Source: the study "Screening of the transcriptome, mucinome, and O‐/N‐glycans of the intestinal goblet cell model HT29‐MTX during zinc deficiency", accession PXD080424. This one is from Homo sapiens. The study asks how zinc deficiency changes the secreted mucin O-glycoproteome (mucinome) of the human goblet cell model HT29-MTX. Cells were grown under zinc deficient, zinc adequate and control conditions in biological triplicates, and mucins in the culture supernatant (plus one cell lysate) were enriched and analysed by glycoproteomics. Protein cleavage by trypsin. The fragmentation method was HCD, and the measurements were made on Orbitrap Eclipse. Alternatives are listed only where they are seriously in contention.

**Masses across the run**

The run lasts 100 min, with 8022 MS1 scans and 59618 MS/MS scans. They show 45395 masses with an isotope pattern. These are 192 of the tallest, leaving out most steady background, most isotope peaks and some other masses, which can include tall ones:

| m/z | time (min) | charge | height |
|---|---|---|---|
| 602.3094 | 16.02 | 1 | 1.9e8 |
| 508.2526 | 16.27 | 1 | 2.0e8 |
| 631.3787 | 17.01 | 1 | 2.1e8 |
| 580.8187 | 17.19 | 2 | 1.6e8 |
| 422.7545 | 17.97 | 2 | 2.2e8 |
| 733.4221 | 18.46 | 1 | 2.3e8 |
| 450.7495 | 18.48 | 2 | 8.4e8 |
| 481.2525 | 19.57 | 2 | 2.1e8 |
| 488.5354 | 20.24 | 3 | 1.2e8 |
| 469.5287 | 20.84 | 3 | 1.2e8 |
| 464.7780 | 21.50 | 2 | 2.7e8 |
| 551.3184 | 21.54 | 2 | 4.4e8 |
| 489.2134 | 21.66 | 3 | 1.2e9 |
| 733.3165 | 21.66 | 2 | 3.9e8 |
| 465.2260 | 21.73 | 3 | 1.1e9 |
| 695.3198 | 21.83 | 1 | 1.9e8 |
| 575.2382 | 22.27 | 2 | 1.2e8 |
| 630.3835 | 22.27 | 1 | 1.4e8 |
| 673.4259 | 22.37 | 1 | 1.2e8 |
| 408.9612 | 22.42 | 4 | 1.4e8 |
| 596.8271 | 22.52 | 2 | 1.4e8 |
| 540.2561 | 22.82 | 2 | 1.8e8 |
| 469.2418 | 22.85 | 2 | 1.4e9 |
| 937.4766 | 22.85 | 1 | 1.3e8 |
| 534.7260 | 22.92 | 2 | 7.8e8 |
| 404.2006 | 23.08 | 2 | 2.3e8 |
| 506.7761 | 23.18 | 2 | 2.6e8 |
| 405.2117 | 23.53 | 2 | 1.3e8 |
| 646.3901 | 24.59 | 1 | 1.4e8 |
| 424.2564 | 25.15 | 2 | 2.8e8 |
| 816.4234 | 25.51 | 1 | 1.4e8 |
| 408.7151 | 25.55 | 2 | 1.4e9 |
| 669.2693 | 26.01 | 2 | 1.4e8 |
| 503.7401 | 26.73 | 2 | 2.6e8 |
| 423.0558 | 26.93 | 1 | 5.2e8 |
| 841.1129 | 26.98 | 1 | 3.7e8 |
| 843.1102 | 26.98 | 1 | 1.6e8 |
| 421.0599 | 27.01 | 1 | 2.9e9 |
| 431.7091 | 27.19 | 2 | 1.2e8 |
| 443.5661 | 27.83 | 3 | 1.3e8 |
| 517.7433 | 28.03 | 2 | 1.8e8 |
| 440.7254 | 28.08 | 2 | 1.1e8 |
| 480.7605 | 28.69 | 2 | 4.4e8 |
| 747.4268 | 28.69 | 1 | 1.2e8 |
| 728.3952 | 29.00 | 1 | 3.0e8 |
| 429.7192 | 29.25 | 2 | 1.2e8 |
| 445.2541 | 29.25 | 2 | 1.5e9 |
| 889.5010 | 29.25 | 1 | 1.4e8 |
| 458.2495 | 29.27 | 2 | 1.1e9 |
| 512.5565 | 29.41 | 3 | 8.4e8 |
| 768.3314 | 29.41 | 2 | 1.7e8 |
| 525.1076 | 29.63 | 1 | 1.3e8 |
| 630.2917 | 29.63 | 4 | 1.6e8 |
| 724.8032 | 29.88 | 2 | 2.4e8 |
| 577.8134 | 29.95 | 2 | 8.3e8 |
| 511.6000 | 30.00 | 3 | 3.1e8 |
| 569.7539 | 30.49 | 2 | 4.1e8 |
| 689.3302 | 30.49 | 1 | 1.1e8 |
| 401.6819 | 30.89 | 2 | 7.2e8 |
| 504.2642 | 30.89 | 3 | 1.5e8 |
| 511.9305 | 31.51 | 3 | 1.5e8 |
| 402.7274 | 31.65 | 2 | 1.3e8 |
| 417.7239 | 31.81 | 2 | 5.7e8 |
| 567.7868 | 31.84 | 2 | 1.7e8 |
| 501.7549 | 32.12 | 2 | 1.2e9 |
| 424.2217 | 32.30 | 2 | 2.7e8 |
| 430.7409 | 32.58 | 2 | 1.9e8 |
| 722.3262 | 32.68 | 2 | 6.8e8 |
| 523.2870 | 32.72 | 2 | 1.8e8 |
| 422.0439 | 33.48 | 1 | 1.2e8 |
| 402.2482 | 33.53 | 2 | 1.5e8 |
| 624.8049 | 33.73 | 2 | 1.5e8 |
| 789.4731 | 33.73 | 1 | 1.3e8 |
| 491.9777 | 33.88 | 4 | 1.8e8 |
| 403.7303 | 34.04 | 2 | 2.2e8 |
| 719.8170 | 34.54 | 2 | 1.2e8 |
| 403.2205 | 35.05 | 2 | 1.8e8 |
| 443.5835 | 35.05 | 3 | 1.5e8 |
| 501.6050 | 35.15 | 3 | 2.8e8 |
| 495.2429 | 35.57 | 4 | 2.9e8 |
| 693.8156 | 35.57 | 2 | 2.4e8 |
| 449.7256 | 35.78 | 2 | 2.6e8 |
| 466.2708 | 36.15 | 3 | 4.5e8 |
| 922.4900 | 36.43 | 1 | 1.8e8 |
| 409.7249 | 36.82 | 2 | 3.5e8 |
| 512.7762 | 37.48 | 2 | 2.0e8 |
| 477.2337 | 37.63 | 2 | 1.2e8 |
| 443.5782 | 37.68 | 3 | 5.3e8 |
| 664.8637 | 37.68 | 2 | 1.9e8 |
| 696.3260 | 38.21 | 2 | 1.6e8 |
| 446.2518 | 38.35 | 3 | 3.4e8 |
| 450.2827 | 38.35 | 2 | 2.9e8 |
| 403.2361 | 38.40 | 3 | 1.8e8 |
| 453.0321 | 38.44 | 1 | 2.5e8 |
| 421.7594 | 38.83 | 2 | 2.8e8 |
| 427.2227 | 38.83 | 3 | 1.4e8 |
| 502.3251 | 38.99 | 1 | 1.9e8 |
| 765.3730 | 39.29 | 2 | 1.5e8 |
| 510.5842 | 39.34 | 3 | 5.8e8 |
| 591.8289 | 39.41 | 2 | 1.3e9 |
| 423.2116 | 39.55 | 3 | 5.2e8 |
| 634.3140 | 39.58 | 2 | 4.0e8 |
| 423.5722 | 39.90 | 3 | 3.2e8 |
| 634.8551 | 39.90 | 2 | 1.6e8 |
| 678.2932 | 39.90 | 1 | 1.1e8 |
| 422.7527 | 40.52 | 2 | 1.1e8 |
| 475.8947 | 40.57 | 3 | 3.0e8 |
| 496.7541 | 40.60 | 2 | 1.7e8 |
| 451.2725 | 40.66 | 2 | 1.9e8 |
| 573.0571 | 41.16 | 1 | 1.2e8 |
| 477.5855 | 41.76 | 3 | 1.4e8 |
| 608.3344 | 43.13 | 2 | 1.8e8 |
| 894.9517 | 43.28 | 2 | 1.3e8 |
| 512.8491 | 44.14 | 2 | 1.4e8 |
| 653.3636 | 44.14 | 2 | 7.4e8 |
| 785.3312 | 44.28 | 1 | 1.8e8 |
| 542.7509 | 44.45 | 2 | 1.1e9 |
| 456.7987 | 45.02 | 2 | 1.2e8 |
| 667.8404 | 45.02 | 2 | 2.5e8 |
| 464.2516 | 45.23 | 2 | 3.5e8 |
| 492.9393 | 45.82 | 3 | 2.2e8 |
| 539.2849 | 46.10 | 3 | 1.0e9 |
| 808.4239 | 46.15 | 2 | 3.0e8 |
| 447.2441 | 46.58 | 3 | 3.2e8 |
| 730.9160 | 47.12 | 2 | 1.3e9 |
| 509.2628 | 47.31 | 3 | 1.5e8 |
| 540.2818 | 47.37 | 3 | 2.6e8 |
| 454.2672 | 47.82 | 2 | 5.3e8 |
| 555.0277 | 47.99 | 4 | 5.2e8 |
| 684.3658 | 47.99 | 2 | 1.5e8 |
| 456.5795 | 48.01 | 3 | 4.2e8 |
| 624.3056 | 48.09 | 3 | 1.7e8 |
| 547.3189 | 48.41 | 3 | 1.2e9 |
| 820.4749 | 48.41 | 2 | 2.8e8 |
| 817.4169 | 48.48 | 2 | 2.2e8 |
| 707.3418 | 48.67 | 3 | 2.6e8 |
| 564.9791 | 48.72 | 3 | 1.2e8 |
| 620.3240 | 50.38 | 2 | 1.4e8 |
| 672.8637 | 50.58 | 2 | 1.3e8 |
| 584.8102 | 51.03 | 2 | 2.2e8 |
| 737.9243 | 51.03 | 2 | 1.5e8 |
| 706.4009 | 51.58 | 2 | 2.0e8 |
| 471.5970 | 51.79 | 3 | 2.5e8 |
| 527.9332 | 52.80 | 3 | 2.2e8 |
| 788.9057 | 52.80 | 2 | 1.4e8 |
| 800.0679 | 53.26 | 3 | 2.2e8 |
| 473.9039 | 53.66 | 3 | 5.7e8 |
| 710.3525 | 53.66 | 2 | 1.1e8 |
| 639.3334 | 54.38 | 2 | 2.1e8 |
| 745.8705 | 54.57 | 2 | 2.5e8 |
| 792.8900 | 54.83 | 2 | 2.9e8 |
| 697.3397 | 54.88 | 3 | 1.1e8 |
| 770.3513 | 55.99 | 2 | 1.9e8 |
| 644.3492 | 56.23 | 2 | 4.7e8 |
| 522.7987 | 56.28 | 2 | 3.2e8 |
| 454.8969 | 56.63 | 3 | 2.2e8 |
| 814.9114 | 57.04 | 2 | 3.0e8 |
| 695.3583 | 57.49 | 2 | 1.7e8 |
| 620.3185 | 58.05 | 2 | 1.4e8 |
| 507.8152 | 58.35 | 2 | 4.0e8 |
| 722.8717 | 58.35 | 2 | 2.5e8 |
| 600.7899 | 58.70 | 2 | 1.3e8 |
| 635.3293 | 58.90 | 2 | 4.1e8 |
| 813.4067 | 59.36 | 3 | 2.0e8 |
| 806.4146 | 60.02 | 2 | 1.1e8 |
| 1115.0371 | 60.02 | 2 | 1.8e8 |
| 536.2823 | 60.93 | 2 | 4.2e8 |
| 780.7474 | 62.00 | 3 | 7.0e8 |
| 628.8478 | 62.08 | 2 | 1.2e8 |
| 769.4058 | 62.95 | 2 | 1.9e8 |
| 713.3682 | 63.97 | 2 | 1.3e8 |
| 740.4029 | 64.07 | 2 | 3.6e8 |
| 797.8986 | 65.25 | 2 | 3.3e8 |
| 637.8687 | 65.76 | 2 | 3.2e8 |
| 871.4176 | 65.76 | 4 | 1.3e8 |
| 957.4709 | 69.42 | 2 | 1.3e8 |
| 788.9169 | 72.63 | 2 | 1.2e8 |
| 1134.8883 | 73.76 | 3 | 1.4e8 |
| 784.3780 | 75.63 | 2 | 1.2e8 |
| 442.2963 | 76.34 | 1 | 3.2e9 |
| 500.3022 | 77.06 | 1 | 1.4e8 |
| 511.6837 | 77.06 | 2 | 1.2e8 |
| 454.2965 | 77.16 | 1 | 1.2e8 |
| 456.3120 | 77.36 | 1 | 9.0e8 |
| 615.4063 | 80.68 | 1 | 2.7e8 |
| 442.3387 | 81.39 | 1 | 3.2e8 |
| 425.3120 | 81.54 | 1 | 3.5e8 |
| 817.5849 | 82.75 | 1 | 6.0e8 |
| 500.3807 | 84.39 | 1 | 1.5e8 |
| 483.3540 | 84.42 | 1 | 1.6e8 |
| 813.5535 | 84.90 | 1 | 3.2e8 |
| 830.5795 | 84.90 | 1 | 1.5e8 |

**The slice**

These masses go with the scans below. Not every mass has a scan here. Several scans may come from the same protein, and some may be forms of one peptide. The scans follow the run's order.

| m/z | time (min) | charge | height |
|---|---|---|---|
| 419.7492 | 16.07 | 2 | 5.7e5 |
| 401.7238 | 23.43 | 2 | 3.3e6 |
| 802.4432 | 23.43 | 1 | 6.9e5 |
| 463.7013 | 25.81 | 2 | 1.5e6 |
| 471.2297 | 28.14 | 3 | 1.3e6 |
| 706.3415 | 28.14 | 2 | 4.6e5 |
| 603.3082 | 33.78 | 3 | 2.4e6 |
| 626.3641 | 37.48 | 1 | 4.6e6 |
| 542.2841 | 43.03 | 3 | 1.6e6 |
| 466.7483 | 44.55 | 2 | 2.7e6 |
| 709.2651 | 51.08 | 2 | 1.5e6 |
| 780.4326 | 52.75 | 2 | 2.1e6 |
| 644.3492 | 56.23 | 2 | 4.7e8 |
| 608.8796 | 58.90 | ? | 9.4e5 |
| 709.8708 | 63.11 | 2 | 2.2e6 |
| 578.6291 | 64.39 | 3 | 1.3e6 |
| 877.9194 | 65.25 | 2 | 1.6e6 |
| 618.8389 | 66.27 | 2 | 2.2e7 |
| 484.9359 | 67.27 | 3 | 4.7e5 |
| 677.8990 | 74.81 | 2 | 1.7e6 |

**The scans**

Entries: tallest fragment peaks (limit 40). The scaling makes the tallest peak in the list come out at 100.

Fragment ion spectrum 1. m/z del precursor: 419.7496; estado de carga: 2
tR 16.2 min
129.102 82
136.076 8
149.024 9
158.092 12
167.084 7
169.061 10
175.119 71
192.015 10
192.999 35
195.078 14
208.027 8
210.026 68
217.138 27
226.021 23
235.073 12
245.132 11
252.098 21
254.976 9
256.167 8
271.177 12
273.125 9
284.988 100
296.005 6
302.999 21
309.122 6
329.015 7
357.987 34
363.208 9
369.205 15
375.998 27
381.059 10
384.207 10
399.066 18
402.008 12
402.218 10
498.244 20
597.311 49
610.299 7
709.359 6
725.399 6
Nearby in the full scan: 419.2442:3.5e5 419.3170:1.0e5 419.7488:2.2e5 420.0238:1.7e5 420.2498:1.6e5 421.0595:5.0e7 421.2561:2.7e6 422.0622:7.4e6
Best hit: LKVEGHR
ID confidence: 0.99
Peaks accounted for:
158.09  y1-NH3
175.12  y1
363.21  y6²⁺
369.21  y3
498.24  y4
597.31  y5
725.40  y6

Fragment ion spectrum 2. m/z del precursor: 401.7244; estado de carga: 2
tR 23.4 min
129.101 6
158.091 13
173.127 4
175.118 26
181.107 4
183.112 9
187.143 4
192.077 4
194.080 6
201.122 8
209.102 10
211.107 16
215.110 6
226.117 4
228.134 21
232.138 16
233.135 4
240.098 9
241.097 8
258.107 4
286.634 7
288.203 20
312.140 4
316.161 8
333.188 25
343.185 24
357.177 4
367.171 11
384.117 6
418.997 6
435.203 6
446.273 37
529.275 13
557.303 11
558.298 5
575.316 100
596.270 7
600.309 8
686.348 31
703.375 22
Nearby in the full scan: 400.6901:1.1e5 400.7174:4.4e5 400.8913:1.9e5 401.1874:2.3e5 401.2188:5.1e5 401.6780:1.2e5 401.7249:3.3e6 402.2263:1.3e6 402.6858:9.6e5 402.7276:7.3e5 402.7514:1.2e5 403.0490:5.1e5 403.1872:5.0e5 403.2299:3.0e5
Best hit: VQELTGR
ID confidence: 0.99
Peaks accounted for:
158.09  y1-NH3
175.12  y1
211.11  b2-NH3
215.11  y2-NH3
228.13  b2
232.14  y2
240.10  internal QE-H2O
258.11  internal QE
316.16  y3-NH3
333.19  y3
343.19  y6-H2O²⁺
357.18  b3
446.27  y4
557.30  y5-H2O
575.32  y5
686.35  y6-NH3
703.38  y6

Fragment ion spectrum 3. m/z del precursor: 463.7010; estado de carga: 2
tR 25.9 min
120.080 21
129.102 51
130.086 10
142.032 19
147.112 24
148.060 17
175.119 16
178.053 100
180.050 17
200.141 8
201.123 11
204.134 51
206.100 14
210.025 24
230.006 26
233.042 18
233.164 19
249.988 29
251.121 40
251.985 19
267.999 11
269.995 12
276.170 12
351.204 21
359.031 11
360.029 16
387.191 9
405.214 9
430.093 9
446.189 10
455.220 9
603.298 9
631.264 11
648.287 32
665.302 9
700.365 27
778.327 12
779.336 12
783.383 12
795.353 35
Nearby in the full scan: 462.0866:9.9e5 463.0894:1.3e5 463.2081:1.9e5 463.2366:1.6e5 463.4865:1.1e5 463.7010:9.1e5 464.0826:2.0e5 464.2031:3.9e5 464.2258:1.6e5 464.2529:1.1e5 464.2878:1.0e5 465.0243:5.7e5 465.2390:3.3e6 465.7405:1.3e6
Best hit: MFKEENE
ID confidence: 0.98
Peaks accounted for:
120.08  imm F
148.06  y1
251.12  a2
405.21  internal FKE
631.26  y5-NH3
648.29  y5
665.30  b5
778.33  y6-NH3
779.34  b6
795.35  y6

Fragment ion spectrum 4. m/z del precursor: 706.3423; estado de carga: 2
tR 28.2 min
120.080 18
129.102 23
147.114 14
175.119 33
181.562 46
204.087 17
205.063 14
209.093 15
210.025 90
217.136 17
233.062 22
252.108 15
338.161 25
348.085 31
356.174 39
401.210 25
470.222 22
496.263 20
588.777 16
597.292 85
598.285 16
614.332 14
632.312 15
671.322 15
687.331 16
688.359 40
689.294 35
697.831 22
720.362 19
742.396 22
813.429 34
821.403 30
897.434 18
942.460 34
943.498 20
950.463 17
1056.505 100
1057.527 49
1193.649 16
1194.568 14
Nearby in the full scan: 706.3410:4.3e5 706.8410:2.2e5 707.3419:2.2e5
Best hit: AFHNEAQVNPER
ID confidence: 0.99
Peaks accounted for:
120.08  imm F
175.12  y1
338.16  b3-H2O
356.17  b3
401.21  y3
470.22  b4
588.78  y10-NH3²⁺
597.29  y10²⁺
614.33  y5
697.83  prec-NH3²⁺
742.40  y6
813.43  y7
897.43  b8
942.46  y8
1056.51  y9

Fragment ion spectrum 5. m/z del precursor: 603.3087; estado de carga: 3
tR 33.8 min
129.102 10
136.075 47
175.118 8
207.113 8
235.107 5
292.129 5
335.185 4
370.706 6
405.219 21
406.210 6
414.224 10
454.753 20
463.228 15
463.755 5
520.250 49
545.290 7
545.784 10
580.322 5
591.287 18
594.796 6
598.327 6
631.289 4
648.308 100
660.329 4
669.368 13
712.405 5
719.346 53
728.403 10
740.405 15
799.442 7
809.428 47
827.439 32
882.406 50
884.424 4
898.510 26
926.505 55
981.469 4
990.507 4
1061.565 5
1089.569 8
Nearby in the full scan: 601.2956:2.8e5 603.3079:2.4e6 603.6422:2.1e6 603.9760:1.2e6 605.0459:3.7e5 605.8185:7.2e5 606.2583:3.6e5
Best hit: ARPVSSAASVYAGAGGSGSR
ID confidence: 0.99
Peaks accounted for:
136.08  imm Y
175.12  y1
207.11  internal YA-CO
235.11  internal YA
292.13  internal YAG
335.19  b7²⁺
370.71  b8²⁺
405.22  b9-H2O²⁺
406.21  y4
414.22  b9²⁺
454.75  b10-H2O²⁺
463.23  y5
463.76  b10²⁺
520.25  y6
545.29  b11²⁺
580.32  b6-H2O
591.29  y7
598.33  b6
631.29  y8-NH3
648.31  y8
669.37  b7
719.35  y9
740.41  b8
799.44  a9
809.43  b9-H2O
827.44  b9
882.41  y10
898.51  a10
926.51  b10
981.47  y11
1089.57  b11

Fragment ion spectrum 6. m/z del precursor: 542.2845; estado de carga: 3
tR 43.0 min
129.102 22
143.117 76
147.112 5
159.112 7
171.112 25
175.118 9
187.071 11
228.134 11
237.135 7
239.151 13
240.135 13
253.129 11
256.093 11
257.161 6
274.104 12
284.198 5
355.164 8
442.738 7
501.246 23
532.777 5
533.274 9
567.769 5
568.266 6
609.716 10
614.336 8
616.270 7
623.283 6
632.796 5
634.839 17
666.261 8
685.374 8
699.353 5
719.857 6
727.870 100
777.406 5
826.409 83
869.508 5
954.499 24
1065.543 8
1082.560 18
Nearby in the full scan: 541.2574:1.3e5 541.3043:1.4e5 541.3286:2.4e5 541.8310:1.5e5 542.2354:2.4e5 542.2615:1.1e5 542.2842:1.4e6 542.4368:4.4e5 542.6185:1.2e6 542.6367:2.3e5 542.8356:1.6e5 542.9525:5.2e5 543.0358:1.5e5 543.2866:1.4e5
Best hit: AVGESVQKPLDYYR
ID confidence: 0.99
Peaks accounted for:
143.12  a2
171.11  b2
175.12  y1
187.07  internal GE
228.13  b3
256.09  internal GES-H2O
257.16  internal QK
274.10  internal GES
501.25  y3
532.78  y8-H2O²⁺
533.27  y8-NH3²⁺
616.27  y4
634.84  y10²⁺
699.35  y11²⁺
727.87  y12²⁺
777.41  y13²⁺
826.41  y6
954.50  y7
1065.54  y8-NH3
1082.56  y8

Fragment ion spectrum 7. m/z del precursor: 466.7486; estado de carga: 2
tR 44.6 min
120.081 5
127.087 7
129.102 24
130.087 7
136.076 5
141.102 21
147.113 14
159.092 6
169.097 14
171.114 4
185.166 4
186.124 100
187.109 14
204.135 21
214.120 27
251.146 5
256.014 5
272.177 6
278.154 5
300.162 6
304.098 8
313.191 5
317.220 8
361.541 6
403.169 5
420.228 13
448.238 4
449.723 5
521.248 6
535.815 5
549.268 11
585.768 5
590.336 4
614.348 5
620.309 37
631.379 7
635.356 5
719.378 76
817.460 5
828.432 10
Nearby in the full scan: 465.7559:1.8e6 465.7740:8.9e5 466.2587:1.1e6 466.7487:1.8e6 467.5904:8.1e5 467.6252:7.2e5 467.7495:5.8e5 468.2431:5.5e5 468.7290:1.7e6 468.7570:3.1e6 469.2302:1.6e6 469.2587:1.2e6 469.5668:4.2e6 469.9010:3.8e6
Best hit: NVVAECLGK
ID confidence: 0.99
Peaks accounted for:
129.10  y1-H2O
130.09  y1-NH3
147.11  y1
171.11  internal VA
186.12  a2
187.11  y2-NH3
204.14  y2
214.12  b2
304.10  internal AEC
313.19  b3
317.22  y3
403.17  internal VAEC
420.23  y4
549.27  y5
620.31  y6
719.38  y7

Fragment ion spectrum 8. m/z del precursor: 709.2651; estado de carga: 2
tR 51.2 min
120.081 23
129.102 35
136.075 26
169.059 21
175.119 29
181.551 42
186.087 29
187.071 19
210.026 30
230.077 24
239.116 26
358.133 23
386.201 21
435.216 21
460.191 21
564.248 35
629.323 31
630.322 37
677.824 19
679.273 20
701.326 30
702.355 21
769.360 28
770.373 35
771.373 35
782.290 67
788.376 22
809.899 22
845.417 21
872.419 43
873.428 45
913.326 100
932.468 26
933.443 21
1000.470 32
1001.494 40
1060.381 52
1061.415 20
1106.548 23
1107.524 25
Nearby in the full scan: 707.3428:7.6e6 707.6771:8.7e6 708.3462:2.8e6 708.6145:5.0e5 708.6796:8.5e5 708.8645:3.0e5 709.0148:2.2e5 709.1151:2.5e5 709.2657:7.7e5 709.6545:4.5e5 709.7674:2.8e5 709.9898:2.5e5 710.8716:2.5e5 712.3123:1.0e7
Best hit: GANDFMCDEMER
ID confidence: 0.99
Peaks accounted for:
120.08  imm F
175.12  y1
358.13  b4
564.25  y4
679.27  y5
782.29  y6
913.33  y7
1060.38  y8

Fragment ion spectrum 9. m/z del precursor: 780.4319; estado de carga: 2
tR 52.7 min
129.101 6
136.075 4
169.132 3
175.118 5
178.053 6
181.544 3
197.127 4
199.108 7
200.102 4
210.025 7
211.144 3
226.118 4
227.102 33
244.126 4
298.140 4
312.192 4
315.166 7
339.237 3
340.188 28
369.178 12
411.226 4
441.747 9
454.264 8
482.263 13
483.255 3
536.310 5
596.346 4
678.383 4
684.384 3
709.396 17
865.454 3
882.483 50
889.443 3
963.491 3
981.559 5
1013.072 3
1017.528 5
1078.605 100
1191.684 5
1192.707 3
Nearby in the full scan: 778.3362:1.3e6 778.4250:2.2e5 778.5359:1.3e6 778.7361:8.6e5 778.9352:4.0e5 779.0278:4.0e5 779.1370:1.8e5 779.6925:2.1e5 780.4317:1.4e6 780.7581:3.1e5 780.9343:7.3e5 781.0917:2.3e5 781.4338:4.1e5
Best hit: AAPELPVPTGGPAVGAR
ID confidence: 0.90
Peaks accounted for:
175.12  y1
199.11  internal PT
211.14  internal LP
226.12  internal GPA
227.10  internal PE
298.14  internal APE
340.19  internal PEL
369.18  b4
411.23  internal APEL
441.75  y10²⁺
482.26  b5
536.31  internal PELPV
596.35  y13²⁺
678.38  b7
684.38  y8
709.40  y15²⁺
865.45  y10-NH3
882.48  y10
981.56  y11
1078.61  y12
1191.68  y13

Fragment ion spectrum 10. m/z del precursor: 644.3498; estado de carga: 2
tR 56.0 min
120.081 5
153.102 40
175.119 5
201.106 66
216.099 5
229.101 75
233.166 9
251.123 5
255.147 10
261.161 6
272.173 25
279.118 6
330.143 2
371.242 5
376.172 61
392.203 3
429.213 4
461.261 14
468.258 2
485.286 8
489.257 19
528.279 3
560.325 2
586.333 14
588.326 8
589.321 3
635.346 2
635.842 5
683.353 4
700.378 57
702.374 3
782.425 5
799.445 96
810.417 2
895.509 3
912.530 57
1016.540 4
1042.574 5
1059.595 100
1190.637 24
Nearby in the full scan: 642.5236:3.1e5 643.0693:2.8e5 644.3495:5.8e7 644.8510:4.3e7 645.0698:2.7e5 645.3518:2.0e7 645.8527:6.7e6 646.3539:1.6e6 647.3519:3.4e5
Best hit: PMFIVNTNVPR
ID confidence: 0.99
Peaks accounted for:
120.08  imm F
175.12  y1
201.11  a2
216.10  internal NT
229.10  b2
233.17  internal FI-CO
251.12  internal MF-CO
255.15  y2-NH3
261.16  internal FI
272.17  y2
279.12  internal MF
330.14  internal NTN
371.24  y3
376.17  b3
392.20  internal MFI
429.21  internal VNTN
461.26  a4
468.26  y4-NH3
485.29  y4
489.26  b4
586.33  y5
588.33  b5
635.35  prec-H2O²⁺
635.84  prec-NH3²⁺
683.35  y6-NH3
700.38  y6
702.37  b6
782.43  y7-NH3
799.45  y7
895.51  y8-NH3
912.53  y8
1016.54  b9
1042.57  y9-NH3
1059.60  y9
1190.64  y10

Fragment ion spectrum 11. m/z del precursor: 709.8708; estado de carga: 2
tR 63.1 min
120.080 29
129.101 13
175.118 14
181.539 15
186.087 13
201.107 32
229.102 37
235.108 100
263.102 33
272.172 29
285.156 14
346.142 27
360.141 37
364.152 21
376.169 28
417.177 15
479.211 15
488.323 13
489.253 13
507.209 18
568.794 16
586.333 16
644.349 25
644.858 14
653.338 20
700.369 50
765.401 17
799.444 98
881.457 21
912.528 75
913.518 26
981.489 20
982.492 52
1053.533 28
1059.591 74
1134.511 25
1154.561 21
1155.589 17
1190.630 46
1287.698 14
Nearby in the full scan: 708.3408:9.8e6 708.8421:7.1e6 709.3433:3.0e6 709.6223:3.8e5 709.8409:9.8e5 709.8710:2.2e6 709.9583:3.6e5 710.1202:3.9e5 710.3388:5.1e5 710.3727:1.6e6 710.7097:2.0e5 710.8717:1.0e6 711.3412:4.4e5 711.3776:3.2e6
Against scan 10, this peptide measures about 131.04 Da heavier. The peaks in common include that scan's y1, y2, y5, y6, y7, y8, y9 and y10. Shifted by that mass: scan 10's b2 to 360.14 (b3 here), b3 to 507.21 (b4 here).
Best hit: MPMFIVNTNVPR
ID confidence: 0.99
Peaks accounted for:
120.08  imm F
175.12  y1
201.11  a2
229.10  b2
272.17  y2
360.14  b3
376.17  internal PMF
479.21  a4
489.25  internal PMFI
507.21  b4
586.33  y5
644.35  y11²⁺
700.37  y6
799.44  y7
912.53  y8
1059.59  y9
1190.63  y10
1287.70  y11

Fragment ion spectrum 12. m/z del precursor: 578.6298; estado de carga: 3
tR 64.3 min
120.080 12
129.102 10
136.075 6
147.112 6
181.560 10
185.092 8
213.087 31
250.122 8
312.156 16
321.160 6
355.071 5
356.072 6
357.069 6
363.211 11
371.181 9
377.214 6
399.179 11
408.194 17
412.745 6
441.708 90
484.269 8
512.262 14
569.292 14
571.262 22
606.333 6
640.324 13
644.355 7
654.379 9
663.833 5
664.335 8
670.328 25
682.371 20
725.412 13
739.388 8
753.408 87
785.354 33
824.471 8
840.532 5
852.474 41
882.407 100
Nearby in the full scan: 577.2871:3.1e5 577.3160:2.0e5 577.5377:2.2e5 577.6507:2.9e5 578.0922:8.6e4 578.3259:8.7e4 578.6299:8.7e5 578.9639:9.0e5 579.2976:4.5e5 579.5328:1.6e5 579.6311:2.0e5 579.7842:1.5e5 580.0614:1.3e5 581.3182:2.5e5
Best hit: GFGHIGIAVPDVYSACK
ID confidence: 0.99
Peaks accounted for:
120.08  imm F
129.10  y1-H2O
136.08  imm Y
147.11  y1
185.09  internal PD-CO
213.09  internal PD
250.12  y2
312.16  internal VPD
321.16  y3
399.18  b4
408.19  y4
441.71  y8²⁺
484.27  a5
512.26  b5
569.29  b6
571.26  y5
654.38  a7
670.33  y6
682.37  b7
725.41  a8
753.41  b8
785.35  y7
852.47  b9
882.41  y8

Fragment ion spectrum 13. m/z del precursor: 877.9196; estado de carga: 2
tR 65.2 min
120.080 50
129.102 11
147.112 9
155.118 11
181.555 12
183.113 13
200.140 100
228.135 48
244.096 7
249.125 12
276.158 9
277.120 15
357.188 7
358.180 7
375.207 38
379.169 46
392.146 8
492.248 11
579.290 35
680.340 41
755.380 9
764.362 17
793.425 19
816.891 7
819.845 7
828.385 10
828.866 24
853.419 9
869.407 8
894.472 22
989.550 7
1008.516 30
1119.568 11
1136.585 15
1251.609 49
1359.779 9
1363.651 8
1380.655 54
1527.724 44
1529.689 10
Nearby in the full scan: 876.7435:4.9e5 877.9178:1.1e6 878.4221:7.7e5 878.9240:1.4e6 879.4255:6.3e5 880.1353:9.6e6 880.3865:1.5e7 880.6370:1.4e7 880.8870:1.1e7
Best hit: NLFEDQNTLTSICEK
ID confidence: 0.99
Peaks accounted for:
120.08  imm F
129.10  y1-H2O
147.11  y1
200.14  a2
228.14  b2
244.10  internal DQ
249.13  internal FE-CO
276.16  y2
277.12  internal FE
358.18  b3-NH3
375.21  b3
379.17  y3
492.25  y4
579.29  y5
680.34  y6
764.36  y13²⁺
793.43  y7
869.41  prec-NH3²⁺
894.47  y8
1008.52  y9
1119.57  y10-NH3
1136.59  y10
1251.61  y11
1380.66  y12
1527.72  y13

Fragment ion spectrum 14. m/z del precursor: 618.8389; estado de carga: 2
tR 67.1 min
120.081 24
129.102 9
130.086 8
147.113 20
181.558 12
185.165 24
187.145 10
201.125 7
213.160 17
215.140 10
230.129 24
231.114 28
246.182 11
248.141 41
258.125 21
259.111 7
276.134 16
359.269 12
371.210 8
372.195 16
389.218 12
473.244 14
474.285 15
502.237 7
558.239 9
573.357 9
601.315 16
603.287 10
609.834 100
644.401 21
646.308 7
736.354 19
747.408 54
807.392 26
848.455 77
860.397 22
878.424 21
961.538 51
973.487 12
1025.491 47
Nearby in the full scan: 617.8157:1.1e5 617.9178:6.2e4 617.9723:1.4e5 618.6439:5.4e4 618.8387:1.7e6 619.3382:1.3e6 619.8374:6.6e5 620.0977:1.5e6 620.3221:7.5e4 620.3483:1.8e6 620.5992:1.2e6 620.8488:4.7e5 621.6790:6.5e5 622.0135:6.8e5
Best hit: unidentified

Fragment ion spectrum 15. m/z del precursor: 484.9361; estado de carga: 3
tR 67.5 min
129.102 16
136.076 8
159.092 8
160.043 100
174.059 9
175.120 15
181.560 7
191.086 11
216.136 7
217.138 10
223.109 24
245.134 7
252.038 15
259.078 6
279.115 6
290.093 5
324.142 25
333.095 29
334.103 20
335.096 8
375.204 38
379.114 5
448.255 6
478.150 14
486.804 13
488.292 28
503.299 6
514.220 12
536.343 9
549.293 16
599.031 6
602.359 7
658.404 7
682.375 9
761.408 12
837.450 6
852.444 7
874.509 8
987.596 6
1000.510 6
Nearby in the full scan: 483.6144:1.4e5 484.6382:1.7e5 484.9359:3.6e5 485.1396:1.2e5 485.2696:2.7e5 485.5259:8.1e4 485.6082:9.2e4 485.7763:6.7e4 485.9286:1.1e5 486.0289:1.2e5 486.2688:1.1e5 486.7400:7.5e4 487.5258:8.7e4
Best hit: SYSKLLCGLLAER
ID confidence: 0.90
Peaks accounted for:
136.08  imm Y
175.12  y1
223.11  a2
375.20  y3
488.29  y4
658.40  y6
761.41  y7
852.44  b8
874.51  y8
987.60  y9

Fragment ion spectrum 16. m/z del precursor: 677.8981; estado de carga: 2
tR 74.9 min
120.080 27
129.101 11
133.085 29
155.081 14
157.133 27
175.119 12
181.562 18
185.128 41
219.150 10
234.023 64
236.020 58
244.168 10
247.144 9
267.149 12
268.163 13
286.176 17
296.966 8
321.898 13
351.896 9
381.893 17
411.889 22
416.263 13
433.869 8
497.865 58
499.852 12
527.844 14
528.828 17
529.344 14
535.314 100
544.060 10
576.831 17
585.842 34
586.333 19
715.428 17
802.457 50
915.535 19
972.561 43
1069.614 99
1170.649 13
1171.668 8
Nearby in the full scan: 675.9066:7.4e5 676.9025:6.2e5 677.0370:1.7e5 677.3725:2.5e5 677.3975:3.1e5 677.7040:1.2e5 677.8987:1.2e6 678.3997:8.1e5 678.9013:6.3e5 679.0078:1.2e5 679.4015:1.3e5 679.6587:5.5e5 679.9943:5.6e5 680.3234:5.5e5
Best hit: ALTPGLSWLLQR
ID confidence: 0.99
Peaks accounted for:
155.08  internal PG
157.13  a2
175.12  y1
185.13  b2
268.16  b3-H2O
286.18  b3
416.26  y3
529.34  y4
535.31  y9²⁺
576.83  y10-H2O²⁺
585.84  y10²⁺
715.43  y5
802.46  y6
915.54  y7
972.56  y8
1069.61  y9
1170.65  y10

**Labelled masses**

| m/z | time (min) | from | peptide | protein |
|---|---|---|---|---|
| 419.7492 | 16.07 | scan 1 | LKVEGHR | ACY1 |
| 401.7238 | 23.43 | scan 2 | VQELTGR | GALE |
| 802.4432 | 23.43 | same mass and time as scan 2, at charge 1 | VQELTGR | GALE |
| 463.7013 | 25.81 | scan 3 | MFKEENE | GGPS1 |
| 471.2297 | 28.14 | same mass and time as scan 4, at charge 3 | AFHNEAQVNPER | TCP1 |
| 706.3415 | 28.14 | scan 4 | AFHNEAQVNPER | TCP1 |
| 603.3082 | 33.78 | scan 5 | ARPVSSAASVYAGAGGSGSR | KRT18 (or a close relative) |
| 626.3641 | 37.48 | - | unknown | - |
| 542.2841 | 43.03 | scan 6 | AVGESVQKPLDYYR | GALE |
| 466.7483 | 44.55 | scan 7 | NVVAECLGK | CAND1 |
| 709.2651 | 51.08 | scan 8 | GANDFMCDEMER | TCP1 |
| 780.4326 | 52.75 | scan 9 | AAPELPVPTGGPAVGAR | ATP6V1B2 |
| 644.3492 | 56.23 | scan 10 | PMFIVNTNVPR | MIF |
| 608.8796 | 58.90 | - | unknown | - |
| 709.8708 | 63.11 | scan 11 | MPMFIVNTNVPR | MIF |
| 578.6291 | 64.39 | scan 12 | GFGHIGIAVPDVYSACK | GLO1 |
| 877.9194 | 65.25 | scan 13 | NLFEDQNTLTSICEK | CSE1L |
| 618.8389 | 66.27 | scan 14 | unknown | - |
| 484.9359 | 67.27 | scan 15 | SYSKLLCGLLAER | MIF |
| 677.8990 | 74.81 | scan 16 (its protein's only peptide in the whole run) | ALTPGLSWLLQR | SLC39A4 (rests on one peptide) |

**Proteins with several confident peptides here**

- Scans 2 and 6: 2 peptides of UDP-glucose 4-epimerase (GALE, Q14376). These scans cover residues 52-58 and 93-106 of its 348 residues.
- Scans 4 and 8: 2 peptides of T-complex protein 1 subunit alpha (TCP1, P17987). These scans cover residues 379-390 and 469-480 of its 556 residues.
- Scans 10, 11 and 15: 3 peptides of Macrophage migration inhibitory factor (MIF, P14174). These scans cover residues 1-12 and 75-87 of its 115 residues.